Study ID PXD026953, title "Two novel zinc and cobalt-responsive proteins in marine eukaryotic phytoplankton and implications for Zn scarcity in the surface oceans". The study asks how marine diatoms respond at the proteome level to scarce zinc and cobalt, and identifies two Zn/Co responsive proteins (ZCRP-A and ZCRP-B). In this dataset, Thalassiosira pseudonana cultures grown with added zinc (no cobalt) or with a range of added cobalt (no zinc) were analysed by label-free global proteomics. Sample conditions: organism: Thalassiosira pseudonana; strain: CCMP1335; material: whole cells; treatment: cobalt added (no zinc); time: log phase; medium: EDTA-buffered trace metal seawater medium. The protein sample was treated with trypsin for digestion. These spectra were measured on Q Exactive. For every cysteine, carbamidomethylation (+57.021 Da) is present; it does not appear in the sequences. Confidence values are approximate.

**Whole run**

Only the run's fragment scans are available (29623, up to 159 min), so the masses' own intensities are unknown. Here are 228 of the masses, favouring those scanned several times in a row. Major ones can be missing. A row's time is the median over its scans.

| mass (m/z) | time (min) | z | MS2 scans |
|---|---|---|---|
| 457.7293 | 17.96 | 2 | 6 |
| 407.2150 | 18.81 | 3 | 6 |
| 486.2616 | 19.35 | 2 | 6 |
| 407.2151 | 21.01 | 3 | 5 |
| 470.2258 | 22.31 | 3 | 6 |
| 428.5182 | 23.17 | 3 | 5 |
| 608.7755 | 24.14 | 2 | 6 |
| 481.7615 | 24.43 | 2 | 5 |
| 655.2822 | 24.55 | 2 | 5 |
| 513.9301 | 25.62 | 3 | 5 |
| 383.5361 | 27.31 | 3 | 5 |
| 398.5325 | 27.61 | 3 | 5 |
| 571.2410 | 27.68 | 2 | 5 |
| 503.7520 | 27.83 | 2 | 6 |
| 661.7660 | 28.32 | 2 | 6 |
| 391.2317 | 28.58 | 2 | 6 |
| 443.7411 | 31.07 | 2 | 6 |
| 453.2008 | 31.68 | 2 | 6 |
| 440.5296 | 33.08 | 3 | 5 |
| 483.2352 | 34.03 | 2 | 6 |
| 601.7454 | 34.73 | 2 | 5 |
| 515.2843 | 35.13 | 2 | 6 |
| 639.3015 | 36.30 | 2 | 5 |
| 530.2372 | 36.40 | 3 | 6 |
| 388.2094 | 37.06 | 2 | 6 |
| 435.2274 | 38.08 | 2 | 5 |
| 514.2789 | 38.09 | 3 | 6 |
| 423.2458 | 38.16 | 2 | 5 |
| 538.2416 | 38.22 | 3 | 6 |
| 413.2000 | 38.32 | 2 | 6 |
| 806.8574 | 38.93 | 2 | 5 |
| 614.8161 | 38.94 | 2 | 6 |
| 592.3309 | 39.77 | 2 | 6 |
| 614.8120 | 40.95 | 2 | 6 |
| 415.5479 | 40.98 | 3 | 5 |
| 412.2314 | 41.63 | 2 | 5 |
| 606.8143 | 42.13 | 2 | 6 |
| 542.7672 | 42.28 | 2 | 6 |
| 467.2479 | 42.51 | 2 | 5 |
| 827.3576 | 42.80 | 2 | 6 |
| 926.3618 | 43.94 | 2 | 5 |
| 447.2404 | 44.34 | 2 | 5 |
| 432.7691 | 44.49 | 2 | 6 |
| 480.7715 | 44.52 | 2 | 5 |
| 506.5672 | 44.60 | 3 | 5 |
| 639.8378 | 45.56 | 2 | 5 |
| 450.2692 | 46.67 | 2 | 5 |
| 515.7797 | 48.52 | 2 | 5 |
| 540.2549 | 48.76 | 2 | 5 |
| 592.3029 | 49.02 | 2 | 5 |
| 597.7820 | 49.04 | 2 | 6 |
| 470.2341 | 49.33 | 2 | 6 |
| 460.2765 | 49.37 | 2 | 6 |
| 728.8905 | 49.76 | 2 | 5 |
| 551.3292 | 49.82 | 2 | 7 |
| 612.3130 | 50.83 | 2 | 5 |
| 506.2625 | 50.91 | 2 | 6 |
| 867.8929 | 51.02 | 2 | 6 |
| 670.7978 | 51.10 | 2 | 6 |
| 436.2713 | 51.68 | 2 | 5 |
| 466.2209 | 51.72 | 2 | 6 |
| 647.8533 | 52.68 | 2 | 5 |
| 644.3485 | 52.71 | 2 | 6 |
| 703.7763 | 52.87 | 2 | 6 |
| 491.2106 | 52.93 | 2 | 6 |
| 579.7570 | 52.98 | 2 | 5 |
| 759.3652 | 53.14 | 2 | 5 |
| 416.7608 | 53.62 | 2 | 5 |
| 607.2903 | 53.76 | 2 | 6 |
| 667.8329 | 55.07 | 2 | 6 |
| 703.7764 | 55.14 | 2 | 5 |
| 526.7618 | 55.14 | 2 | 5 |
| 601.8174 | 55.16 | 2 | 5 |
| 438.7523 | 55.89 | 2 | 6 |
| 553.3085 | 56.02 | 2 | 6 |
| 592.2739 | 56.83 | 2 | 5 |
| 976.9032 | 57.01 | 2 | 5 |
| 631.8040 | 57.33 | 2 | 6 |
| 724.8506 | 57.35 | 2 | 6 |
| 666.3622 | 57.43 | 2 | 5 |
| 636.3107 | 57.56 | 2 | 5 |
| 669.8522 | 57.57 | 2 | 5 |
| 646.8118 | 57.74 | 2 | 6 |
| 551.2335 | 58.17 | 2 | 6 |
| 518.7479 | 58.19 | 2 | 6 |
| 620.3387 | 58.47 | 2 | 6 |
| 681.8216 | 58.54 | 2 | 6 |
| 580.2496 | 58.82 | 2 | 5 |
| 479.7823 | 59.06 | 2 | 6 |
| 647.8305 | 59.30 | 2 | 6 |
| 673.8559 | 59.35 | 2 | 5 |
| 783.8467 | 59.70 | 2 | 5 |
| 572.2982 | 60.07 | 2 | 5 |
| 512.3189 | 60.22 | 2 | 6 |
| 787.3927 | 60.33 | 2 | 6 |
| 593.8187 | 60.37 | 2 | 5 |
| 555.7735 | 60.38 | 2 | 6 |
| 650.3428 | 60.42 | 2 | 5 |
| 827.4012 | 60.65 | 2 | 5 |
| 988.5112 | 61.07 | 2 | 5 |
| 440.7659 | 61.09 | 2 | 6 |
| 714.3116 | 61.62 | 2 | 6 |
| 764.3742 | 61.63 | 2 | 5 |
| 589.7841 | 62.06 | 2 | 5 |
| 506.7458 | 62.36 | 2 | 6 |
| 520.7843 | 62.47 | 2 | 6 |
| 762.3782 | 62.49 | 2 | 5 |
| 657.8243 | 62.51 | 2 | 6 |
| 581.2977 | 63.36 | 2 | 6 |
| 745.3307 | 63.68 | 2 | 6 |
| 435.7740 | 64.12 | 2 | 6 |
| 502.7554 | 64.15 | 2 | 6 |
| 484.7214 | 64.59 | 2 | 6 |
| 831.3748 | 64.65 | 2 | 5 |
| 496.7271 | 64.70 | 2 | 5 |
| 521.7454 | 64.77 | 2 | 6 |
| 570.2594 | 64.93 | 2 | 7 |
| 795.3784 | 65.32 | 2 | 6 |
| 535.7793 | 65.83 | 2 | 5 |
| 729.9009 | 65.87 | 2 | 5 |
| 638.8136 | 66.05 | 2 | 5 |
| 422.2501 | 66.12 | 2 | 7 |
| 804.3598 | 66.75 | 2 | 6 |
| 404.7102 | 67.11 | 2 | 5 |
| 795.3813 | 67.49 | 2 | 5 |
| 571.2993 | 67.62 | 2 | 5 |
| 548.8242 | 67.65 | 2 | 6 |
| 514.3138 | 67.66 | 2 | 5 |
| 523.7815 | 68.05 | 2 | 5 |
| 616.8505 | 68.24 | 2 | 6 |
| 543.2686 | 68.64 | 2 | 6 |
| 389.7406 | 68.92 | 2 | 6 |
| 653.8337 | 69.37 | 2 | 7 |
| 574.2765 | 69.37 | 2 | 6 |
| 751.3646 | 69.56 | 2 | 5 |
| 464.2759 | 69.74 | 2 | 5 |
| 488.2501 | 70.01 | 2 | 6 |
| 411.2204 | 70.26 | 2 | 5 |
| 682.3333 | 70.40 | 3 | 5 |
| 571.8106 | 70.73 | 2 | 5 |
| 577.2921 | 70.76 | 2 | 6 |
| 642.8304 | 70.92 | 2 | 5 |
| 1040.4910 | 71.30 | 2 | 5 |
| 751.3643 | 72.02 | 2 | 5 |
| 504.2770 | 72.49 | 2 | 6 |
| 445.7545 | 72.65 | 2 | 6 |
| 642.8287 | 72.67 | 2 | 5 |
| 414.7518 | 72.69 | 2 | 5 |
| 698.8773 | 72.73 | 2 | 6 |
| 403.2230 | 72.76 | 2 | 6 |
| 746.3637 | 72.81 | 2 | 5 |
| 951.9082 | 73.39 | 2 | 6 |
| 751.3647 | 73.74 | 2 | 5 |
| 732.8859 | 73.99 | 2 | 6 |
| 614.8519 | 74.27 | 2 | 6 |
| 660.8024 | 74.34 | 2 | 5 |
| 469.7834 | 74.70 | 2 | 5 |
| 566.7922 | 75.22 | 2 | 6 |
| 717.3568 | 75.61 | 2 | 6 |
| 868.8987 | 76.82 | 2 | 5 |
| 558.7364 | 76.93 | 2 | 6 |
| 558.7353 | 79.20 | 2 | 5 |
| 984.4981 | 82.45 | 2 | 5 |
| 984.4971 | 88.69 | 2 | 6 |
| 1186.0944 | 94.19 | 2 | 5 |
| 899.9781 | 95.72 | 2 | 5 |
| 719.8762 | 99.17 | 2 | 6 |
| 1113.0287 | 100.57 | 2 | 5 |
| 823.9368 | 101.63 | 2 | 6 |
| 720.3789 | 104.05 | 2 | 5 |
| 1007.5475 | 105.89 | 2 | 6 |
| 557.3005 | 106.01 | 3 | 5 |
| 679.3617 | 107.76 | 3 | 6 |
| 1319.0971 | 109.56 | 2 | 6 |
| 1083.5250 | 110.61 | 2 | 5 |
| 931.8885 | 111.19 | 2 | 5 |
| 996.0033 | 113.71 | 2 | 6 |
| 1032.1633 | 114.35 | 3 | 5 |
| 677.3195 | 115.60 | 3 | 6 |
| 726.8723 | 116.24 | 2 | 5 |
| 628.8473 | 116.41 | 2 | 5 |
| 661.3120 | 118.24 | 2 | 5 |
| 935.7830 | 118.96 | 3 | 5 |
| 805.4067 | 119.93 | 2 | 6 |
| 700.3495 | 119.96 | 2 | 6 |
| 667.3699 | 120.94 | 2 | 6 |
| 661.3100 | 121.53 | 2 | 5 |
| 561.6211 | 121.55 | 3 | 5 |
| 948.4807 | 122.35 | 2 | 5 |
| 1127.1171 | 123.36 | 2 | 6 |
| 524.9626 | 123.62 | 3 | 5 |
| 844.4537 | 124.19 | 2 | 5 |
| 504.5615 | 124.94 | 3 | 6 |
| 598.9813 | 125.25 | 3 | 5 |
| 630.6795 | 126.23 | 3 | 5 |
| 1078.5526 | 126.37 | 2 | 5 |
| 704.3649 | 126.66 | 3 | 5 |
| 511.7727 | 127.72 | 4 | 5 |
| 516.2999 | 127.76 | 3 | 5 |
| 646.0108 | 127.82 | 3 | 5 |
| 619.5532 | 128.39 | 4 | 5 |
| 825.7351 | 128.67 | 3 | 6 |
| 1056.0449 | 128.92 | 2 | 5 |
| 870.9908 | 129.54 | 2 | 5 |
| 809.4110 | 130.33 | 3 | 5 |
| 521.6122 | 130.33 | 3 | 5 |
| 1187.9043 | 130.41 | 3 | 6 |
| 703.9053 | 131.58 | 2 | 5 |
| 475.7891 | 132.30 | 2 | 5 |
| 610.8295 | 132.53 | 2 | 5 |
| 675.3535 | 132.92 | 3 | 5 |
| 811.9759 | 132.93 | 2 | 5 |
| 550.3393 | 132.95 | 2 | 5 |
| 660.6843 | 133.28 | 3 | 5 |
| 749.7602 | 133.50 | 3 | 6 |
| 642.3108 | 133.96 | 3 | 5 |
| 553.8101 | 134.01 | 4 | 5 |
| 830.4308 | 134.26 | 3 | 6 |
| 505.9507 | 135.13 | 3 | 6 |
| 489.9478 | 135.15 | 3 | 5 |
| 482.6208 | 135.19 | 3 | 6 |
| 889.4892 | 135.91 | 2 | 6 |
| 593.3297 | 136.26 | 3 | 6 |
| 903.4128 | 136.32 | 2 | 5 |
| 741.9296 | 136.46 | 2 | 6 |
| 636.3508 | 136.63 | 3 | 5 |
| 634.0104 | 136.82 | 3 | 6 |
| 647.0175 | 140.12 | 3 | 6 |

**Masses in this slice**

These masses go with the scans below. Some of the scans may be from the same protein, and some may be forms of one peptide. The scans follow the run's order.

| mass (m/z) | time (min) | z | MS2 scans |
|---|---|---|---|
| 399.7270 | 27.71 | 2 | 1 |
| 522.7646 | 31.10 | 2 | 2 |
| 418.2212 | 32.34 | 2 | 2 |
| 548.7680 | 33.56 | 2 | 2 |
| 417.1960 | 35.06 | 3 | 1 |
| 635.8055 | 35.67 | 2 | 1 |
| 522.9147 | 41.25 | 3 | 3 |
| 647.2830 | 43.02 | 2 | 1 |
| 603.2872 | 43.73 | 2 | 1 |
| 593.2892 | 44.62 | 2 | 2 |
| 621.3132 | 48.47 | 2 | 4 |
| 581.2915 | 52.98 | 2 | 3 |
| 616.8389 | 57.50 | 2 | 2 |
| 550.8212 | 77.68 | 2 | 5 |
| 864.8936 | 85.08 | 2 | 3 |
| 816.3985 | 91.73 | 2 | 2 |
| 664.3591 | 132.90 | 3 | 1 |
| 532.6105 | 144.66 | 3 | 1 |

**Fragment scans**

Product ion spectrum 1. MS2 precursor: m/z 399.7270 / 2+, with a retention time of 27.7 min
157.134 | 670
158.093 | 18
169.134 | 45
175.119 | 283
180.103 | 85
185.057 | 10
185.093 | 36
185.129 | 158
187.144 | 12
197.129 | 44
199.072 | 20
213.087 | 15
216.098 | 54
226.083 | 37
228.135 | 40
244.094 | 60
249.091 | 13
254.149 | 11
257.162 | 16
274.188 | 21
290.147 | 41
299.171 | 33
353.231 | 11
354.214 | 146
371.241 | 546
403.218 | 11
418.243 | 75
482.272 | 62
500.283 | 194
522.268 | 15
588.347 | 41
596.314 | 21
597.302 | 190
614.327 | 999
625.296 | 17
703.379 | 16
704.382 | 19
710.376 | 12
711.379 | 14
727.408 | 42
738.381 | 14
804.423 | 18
Labelled peaks: 175.119: y(1), 274.188: y(2), 371.241: y(3), 500.283: y(4), 614.327: y(5), 727.408: y(6), 185.129: b(2), 299.171: b(3), 158.093: y(1)-17, 257.162: y(2)-17, 353.231: y(3)-18, 354.214: y(3)-17, 482.272: y(4)-18, 596.314: y(5)-18, 597.302: y(5)-17, 157.134: a(2), 169.134: internal PV-28, 197.129: internal PV, 216.098: internal NE-28, 226.083: internal NE-18, 228.135: internal LN, 244.094: internal NE
First choice: ALNEPVR (confidence 99%)
Probably co-isolated: LM[Oxidation]ETDGLKDR/3 at m/z 398.53, with 290.147: y(2), 418.243: y(3), 588.347: y(5), 703.379: y(6), 804.423: y(7)

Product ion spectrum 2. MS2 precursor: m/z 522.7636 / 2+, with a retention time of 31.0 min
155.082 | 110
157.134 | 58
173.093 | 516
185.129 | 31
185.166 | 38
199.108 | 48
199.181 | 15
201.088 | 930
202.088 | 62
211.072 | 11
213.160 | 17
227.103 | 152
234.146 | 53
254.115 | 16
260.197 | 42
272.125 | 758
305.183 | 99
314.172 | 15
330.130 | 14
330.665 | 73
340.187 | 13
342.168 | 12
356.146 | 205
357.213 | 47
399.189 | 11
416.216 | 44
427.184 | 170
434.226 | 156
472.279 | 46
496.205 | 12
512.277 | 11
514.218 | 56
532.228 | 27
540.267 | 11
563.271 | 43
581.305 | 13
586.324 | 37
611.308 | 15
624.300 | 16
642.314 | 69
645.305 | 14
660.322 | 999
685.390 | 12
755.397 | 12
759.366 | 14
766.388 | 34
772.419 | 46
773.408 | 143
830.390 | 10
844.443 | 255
Labelled peaks: 234.146: y(2), 305.183: y(3), 434.226: y(4), 563.271: y(5), 660.322: y(6), 330.665: y(6)^2+, 773.408: y(7), 844.443: y(8), 201.088: b(2), 272.125: b(3), 611.308: b(6), 416.216: y(4)-18, 642.314: y(6)-18, 755.397: y(7)-18, 254.115: b(3)-18, 173.093: a(2), 157.134: internal AL-28, 185.129: internal AL, 199.108: internal PE-28, 227.103: internal PE, 314.172: internal EAL, 330.130: internal EEA, 340.187: internal LPE, 356.146: internal PEE, 427.184: internal PEEA, 514.218: internal PEEAS
First choice: AEALPEEASK (confidence 99%)

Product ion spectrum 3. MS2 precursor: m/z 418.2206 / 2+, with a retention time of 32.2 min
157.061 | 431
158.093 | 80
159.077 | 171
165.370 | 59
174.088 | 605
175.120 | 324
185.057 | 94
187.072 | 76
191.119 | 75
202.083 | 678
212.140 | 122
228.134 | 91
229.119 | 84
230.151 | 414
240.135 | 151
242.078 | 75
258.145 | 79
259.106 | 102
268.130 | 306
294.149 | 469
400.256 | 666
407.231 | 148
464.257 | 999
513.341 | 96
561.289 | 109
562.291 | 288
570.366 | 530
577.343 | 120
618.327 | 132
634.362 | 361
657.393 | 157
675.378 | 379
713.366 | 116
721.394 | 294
Labelled peaks: 294.149: y(2), 407.231: y(3), 464.257: y(4), 577.343: y(5), 634.362: y(6), 721.394: y(7), 202.083: b(2), 259.106: b(3), 230.151: y(2)-64, 400.256: y(4)-64, 513.341: y(5)-64, 570.366: y(6)-64, 657.393: y(7)-64, 185.057: b(2)-17, 242.078: b(3)-17, 174.088: a(2), 228.134: internal GLG, 240.135: internal SGL-18, 258.145: internal SGL
First choice: NSGLGLM[Oxidation]K (confidence 99%)

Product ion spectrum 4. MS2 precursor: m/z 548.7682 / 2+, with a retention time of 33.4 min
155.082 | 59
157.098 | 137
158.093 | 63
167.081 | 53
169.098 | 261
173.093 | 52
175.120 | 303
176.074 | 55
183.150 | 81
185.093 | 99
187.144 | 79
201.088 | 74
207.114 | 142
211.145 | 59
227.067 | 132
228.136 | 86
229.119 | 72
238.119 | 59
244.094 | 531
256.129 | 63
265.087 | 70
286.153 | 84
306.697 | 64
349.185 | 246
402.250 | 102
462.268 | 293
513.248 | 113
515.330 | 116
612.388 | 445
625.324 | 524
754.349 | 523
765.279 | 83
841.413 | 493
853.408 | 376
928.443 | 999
Labelled peaks: 175.120: y(1), 349.185: y(3), 462.268: y(4), 625.324: y(5), 841.413: y(7), 928.443: y(8), 513.248: y(9)^2+, 169.098: b(2), 256.129: b(3), 158.093: y(1)-17, 238.119: b(3)-18, 228.136: a(3), 157.098: internal PS-28, 167.081: internal PS-18, 185.093: internal PS
First choice: APSSEYISSR (confidence 99%)

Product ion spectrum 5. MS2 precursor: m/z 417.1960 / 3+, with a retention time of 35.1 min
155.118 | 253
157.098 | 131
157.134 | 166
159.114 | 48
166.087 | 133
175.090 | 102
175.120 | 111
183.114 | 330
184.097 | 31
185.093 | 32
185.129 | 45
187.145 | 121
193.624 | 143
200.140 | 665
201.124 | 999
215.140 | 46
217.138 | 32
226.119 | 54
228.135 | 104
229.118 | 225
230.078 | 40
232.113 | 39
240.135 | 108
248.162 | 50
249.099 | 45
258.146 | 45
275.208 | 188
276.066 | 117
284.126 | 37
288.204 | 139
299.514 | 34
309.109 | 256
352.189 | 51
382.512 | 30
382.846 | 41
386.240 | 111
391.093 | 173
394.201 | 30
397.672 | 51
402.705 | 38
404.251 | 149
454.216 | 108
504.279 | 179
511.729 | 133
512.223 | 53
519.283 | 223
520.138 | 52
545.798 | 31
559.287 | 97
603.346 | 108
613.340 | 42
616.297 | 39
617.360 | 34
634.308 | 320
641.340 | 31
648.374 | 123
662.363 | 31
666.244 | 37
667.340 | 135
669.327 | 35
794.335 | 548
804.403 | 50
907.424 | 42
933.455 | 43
Labelled peaks: 275.208: y(2), 404.251: y(3), 519.283: y(4), 634.308: y(5), 794.335: y(6), 397.672: y(6)^2+, 907.424: y(7), 454.216: y(7)^2+, 511.729: y(8)^2+, 228.135: b(2), 386.240: y(3)-18, 193.624: y(3)-18^2+, 616.297: y(5)-18, 200.140: a(2), 391.093: internal CDD, 520.138: internal CDDE
First choice: NIDLCDDEKK (confidence 90%); else NLDLCDDEKK (confidence 5%)

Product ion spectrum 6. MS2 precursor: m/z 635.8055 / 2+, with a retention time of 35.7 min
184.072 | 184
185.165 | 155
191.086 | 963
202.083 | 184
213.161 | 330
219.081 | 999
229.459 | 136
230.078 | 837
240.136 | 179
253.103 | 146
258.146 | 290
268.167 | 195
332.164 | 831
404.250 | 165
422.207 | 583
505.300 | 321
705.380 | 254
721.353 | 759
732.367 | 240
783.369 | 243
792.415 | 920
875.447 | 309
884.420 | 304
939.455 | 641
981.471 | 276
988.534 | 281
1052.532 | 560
Labelled peaks: 404.250: y(4), 505.300: y(5), 705.380: y(7), 792.415: y(8), 939.455: y(9), 1052.532: y(10), 219.081: b(2), 332.164: b(3), 875.447: y(9)-64, 988.534: y(10)-64, 268.167: b(3)-64, 191.086: a(2), 240.136: internal ASV-18, 258.146: internal ASV
First choice: M[Oxidation]ALM[Oxidation]SEATASVK (confidence 99%)

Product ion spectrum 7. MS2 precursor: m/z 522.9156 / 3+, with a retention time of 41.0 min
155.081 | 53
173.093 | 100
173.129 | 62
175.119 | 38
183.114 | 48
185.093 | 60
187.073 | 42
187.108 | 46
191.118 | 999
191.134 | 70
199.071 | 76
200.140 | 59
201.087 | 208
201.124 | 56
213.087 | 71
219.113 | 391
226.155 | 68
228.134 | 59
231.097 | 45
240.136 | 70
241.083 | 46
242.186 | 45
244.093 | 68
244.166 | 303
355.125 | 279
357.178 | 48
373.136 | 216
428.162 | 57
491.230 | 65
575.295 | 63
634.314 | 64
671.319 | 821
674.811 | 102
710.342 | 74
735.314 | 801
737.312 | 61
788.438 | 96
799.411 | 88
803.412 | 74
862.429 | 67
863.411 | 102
Labelled peaks: 244.166: y(2), 491.230: y(4), 735.314: y(6), 863.411: y(7), 674.811: y(11)^2+, 710.342: y(12)^2+, 219.113: b(2), 226.155: y(2)-18, 671.319: y(6)-64, 799.411: y(7)-64, 191.118: a(2), 173.093: internal AE-28, 185.093: internal SP, 200.140: internal NL-28, 201.087: internal AE, 228.134: internal NL, 242.186: internal LK, 244.093: internal EN, 355.125: internal EEN-18, 357.178: internal ENL, 373.136: internal EEN
First choice: FAEENLKPM[Oxidation]CSPK (confidence 99%)

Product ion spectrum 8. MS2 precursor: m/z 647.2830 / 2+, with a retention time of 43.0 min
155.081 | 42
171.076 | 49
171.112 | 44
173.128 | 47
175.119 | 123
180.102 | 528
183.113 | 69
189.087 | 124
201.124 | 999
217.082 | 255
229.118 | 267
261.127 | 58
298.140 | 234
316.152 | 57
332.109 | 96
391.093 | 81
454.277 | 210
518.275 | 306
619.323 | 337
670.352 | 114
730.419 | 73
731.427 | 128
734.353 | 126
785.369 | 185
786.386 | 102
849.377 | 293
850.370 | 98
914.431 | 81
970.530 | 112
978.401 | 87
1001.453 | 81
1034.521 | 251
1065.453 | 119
Labelled peaks: 175.119: y(1), 518.275: y(4), 619.323: y(5), 734.353: y(6), 849.377: y(7), 1065.453: y(9), 229.118: b(2), 316.152: b(3), 454.277: y(4)-64, 670.352: y(6)-64, 1001.453: y(9)-64, 298.140: b(3)-18, 201.124: a(2), 189.087: internal SE-28, 217.082: internal SE, 332.109: internal SED
First choice: DLSEDDTPM[Oxidation]VR (confidence 99%)

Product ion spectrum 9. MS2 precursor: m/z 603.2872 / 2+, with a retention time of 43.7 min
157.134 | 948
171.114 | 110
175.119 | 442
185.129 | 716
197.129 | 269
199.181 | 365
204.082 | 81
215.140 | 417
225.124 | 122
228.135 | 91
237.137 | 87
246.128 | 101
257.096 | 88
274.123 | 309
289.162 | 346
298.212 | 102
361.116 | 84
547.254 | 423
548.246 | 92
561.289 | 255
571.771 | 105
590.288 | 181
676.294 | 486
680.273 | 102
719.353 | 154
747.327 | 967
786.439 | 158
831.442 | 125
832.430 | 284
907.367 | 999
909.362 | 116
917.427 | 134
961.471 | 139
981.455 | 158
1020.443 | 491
Labelled peaks: 175.119: y(1), 289.162: y(2), 547.254: y(4), 676.294: y(5), 747.327: y(6), 907.367: y(7), 1020.443: y(8), 185.129: b(2), 298.212: b(3), 157.134: a(2), 246.128: internal LC-28, 274.123: internal LC, 361.116: internal CAE
First choice: ALLCAEEENR with an M+1 precursor (confidence 99%)

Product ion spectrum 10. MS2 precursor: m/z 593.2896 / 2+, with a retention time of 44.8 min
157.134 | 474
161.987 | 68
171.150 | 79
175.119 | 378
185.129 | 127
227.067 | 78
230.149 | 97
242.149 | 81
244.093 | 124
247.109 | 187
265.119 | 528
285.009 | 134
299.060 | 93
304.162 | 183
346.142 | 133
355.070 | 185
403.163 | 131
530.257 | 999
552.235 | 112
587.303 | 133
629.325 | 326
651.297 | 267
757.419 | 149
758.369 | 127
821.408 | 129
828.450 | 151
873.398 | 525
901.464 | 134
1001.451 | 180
Labelled peaks: 175.119: y(1), 304.162: y(2), 530.257: y(4), 629.325: y(5), 758.369: y(6), 873.398: y(7), 1001.451: y(8), 185.129: b(2), 157.134: a(2), 242.149: internal LQ, 244.093: internal QD
First choice: ALQDEVPEER (confidence 99%)

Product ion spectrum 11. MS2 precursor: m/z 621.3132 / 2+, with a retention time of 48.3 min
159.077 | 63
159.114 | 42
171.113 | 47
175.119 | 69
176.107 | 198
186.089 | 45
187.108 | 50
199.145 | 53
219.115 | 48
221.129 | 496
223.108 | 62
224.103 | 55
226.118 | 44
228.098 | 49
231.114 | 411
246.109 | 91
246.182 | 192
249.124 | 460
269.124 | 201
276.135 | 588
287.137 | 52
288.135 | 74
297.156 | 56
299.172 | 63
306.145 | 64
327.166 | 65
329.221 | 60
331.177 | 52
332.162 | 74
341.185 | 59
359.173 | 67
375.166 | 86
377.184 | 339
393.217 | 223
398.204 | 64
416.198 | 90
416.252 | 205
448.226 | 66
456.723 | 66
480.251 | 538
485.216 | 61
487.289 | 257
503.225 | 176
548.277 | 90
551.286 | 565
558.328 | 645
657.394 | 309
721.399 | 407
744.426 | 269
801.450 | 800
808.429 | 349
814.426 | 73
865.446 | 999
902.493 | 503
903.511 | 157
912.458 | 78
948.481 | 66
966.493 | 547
Labelled peaks: 246.182: y(2), 393.217: y(3), 480.251: y(4), 551.286: y(5), 721.399: y(7), 808.429: y(8), 865.446: y(9), 966.493: y(10), 276.135: b(3), 377.184: b(4), 329.221: y(3)-64, 416.252: y(4)-64, 487.289: y(5)-64, 558.328: y(6)-64, 657.394: y(7)-64, 744.426: y(8)-64, 801.450: y(9)-64, 902.493: y(10)-64, 948.481: y(10)-18, 548.277: y(11)-18^2+, 359.173: b(4)-18, 416.198: b(5)-18, 503.225: b(6)-18, 159.077: internal TG, 159.114: internal SV-28, 171.113: internal VA, 187.108: internal SV, 219.115: internal AF, 221.129: internal FT-28, 228.098: internal TGS-18, 231.114: internal FT-18, 246.109: internal TGS, 249.124: internal FT, 288.135: internal FTG-18, 306.145: internal FTG
First choice: GAFTGSVAASM[Oxidation]VK (confidence 99%)

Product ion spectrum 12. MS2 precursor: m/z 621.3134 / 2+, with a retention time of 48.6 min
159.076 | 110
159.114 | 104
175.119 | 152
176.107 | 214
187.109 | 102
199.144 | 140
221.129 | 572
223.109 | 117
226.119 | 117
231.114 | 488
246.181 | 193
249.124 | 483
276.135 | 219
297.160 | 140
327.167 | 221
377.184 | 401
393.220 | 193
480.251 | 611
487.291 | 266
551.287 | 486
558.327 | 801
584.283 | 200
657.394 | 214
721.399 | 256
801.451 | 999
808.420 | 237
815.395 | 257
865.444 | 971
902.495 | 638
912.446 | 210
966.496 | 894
Same precursor as scan 11 and at about the same time. Shared peaks include that scan's y(2), y(3), y(4), y(5), y(7), y(8), y(9) and y(10).
Labelled peaks: 246.181: y(2), 393.220: y(3), 480.251: y(4), 551.287: y(5), 721.399: y(7), 808.420: y(8), 865.444: y(9), 966.496: y(10), 276.135: b(3), 377.184: b(4), 487.291: y(5)-64, 558.327: y(6)-64, 657.394: y(7)-64, 801.451: y(9)-64, 902.495: y(10)-64, 584.283: y(12)-17^2+, 159.076: internal TG, 159.114: internal SV-28, 187.109: internal SV, 221.129: internal FT-28, 231.114: internal FT-18, 249.124: internal FT
First choice: GAFTGSVAASM[Oxidation]VK (confidence 99%)

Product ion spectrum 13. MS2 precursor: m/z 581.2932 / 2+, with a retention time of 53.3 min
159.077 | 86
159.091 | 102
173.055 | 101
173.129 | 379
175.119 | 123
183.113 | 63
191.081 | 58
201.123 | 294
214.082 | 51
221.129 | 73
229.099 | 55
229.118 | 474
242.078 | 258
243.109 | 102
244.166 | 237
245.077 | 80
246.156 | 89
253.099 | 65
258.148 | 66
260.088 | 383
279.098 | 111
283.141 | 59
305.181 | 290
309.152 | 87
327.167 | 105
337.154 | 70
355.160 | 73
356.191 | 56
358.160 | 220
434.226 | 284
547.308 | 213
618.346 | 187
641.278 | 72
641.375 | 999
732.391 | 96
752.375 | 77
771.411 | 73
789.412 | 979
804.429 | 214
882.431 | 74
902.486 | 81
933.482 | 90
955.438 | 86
Labelled peaks: 175.119: y(1), 246.156: y(2), 641.375: y(6), 804.429: y(7), 933.482: y(8), 229.118: b(2), 358.160: b(3), 201.123: a(2), 283.141: internal PGQ
First choice: LDEYPGQLAR (confidence 60%); else another sequence or form (confidence 40%)

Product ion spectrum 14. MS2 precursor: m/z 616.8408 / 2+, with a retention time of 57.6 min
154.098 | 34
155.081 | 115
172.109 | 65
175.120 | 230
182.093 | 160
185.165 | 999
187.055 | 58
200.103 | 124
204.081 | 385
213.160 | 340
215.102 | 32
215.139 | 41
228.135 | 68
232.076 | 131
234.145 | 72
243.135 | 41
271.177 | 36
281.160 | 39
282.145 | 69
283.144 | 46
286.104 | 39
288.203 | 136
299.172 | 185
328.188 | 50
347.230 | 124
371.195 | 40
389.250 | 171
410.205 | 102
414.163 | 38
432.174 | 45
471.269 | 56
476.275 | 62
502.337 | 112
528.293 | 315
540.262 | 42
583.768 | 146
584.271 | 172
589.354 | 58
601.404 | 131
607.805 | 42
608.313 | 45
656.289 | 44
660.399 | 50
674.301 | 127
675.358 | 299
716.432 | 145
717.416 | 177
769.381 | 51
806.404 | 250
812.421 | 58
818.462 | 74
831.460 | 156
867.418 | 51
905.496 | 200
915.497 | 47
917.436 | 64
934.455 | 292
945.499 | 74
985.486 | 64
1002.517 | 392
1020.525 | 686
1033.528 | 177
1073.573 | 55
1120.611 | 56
Labelled peaks: 234.145: y(2), 347.230: y(3), 476.275: y(4), 589.354: y(5), 660.399: y(6), 717.416: y(7), 818.462: y(8), 905.496: y(9), 1020.525: y(10), 213.160: b(2), 328.188: b(3), 1002.517: y(10)-18, 185.165: a(2), 371.195: internal GALE
First choice: IVDSTGALEISK (confidence 99%)
Probably co-isolated: CAGNDDVITLR/2 at m/z 617.30, with 175.120: y(1), 232.076: b(2), 288.203: y(2), 389.250: y(3), 502.337: y(4), 601.404: y(5), 716.432: y(6), 831.460: y(7), 945.499: y(8)

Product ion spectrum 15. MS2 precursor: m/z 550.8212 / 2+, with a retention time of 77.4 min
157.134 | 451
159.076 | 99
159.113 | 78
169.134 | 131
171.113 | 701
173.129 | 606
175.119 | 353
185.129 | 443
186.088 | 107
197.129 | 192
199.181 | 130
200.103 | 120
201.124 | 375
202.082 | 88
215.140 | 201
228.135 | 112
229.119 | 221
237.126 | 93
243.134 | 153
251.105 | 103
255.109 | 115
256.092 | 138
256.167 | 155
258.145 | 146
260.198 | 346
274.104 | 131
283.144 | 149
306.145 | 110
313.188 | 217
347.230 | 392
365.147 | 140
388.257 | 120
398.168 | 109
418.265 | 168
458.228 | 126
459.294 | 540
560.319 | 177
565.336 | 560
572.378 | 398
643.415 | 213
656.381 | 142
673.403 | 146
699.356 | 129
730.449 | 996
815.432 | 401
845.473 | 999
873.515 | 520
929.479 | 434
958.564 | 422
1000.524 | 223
Labelled peaks: 260.198: y(2), 388.257: y(3), 459.294: y(4), 572.378: y(5), 643.415: y(6), 730.449: y(7), 845.473: y(8), 958.564: y(9), 256.167: b(3), 458.228: b(5), 256.092: internal DSA-18, 274.104: internal DSA, 313.188: internal IAQ
First choice: AALDSAIAQLK (confidence 99%)

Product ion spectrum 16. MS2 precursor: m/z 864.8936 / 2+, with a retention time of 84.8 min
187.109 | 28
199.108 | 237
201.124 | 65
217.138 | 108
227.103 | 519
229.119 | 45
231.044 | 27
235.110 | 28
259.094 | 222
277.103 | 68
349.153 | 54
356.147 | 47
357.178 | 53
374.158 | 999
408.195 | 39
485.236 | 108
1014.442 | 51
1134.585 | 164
Labelled peaks: 277.103: y(2), 374.158: y(3), 229.119: b(2), 357.178: b(3), 485.236: b(5), 1014.442: b(10), 259.094: y(2)-18, 356.147: y(3)-18, 201.124: a(2), 199.108: internal PE-28, 227.103: internal PE
First choice: DIQAGIDDGEVEIPEE (confidence 90%)

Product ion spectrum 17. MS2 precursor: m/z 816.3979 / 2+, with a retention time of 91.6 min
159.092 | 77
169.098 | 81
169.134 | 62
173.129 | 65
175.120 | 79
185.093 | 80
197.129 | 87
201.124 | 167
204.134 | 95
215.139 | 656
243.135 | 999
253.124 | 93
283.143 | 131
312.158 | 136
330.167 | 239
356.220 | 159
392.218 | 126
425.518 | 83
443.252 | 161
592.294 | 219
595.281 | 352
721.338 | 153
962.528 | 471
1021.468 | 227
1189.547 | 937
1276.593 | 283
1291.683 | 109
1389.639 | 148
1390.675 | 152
Labelled peaks: 204.134: y(2), 392.218: y(4), 592.294: y(6), 721.338: y(7), 1021.468: y(9), 1189.547: y(11), 595.281: y(11)^2+, 1276.593: y(12), 1389.639: y(13), 243.135: b(2), 356.220: b(3), 443.252: b(4), 215.139: a(2), 169.098: internal PA, 173.129: internal LS-28, 185.093: internal SP, 201.124: internal LS, 283.143: internal PAN, 312.158: internal ELS-18, 330.167: internal ELS, 159.092: W immonium
First choice: IELSPANWEAETSGK (confidence 99%)

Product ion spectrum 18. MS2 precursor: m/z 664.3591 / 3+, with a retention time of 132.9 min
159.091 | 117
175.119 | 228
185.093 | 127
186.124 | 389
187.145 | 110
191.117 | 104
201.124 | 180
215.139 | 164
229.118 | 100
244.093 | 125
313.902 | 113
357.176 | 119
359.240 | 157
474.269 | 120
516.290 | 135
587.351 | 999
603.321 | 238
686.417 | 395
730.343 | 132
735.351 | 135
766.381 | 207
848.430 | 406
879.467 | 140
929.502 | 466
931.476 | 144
Labelled peaks: 175.119: y(1), 359.240: y(3), 474.269: y(4), 587.351: y(5), 686.417: y(6), 929.502: y(8), 735.351: b(7), 848.430: b(8), 931.476: b(9)-18, 186.124: a(2), 187.145: internal IT-28, 201.124: internal LD-28, 215.139: internal IT, 229.118: internal LD, 244.093: internal DQ, 357.176: internal LDQ
First choice: NVVHNGNITLDQVIDIAR (confidence 90%)

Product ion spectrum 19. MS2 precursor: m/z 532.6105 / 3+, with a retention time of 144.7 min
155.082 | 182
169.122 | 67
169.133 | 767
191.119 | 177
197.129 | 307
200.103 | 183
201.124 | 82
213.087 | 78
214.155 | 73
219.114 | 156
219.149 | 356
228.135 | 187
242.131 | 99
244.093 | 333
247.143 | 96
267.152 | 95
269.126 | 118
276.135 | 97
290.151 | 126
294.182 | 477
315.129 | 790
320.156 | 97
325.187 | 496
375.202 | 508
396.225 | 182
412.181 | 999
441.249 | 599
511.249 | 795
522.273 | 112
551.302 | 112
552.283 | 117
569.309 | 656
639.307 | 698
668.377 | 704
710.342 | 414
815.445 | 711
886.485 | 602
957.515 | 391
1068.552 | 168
Labelled peaks: 294.182: y(2), 441.249: y(3), 569.309: y(4), 668.377: y(5), 815.445: y(6), 886.485: y(7), 957.515: y(8), 200.103: b(3), 315.129: b(4), 412.181: b(5), 511.249: b(6), 639.307: b(7), 710.342: b(8), 552.283: y(4)-17, 1068.552: y(9)-17, 169.133: internal PV-28, 191.119: internal AF-28, 197.129: internal PV, 213.087: internal DP, 219.114: internal AF, 219.149: internal FV-28, 228.135: internal VQ, 244.093: internal GAD, 247.143: internal FV, 276.135: internal QF, 290.151: internal AAF, 325.187: internal PVQ, 375.202: internal FVQ, 396.225: internal PVQA, 522.273: internal FVQF
First choice: AGADPVQAAFVQFFK (confidence 99%)

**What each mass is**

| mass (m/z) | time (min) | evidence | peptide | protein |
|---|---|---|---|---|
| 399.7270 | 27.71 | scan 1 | ALNEPVR | RL12 |
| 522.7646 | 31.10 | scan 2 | AEALPEEASK | ATP synthase subunit b (B8CCH4) |
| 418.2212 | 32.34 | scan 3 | NSGLGLM[Oxidation]K | Thioredoxin domain-containing protein (B8CCU1) |
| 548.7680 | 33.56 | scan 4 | APSSEYISSR | Uncharacterized protein (B8LDR1) |
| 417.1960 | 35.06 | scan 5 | NIDLCDDEKK | Thioredoxin domain-containing protein (B8CCU1) |
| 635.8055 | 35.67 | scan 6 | M[Oxidation]ALM[Oxidation]SEATASVK | ATP synthase subunit b (B8CCH4) |
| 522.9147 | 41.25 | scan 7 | FAEENLKPM[Oxidation]CSPK | Thioredoxin domain-containing protein (B8CCU1) |
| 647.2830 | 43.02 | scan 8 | DLSEDDTPM[Oxidation]VR | TOG domain-containing protein (B8C992) |
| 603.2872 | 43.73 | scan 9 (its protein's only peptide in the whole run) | ALLCAEEENR with an M+1 precursor | PDZ domain-containing protein (B8C7K8) (rests on one peptide) |
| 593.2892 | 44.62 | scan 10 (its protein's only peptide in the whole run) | ALQDEVPEER | ubiquitinyl hydrolase 1 (B5YP12) (rests on one peptide) |
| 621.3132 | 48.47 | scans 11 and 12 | GAFTGSVAASM[Oxidation]VK | TPI3 |
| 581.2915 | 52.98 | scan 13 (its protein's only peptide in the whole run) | LDEYPGQLAR (uncertain) | HslU--HslV peptidase (B8BPY8), if the peptide is right (rests on one peptide) |
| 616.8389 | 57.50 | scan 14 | IVDSTGALEISK | LPD |
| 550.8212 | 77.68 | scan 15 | AALDSAIAQLK | ATP synthase subunit b (B8CCH4) |
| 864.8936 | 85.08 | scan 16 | DIQAGIDDGEVEIPEE | RL12 |
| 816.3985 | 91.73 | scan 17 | IELSPANWEAETSGK | Thioredoxin domain-containing protein (B8CCU1) |
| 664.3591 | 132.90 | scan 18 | NVVHNGNITLDQVIDIAR | RL12 |
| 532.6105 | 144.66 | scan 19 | AGADPVQAAFVQFFK | ATP synthase subunit b (B8CCH4) |

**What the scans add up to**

- Scans 1, 16 and 18: 3 peptides of RL12, ribosomal protein 11 60S large ribosomal subunit (RL12, B8BTS3, Thalassiosira pseudonana). These scans cover residues 83-89, 96-113 and 149-164 of its 164 residues.
- Scans 2, 6, 15 and 19: 4 peptides of ATP synthase subunit b (THAPSDRAFT_24864, B8CCH4, Thalassiosira pseudonana). These scans cover residues 15-24, 174-185, 197-207 and 211-225 of its 274 residues.
- Scans 3, 5, 7 and 17: 4 peptides of Thioredoxin domain-containing protein (THAPSDRAFT_24932, B8CCU1, Thalassiosira pseudonana). These scans cover residues 18-32, 115-137 and 196-203 of its 216 residues.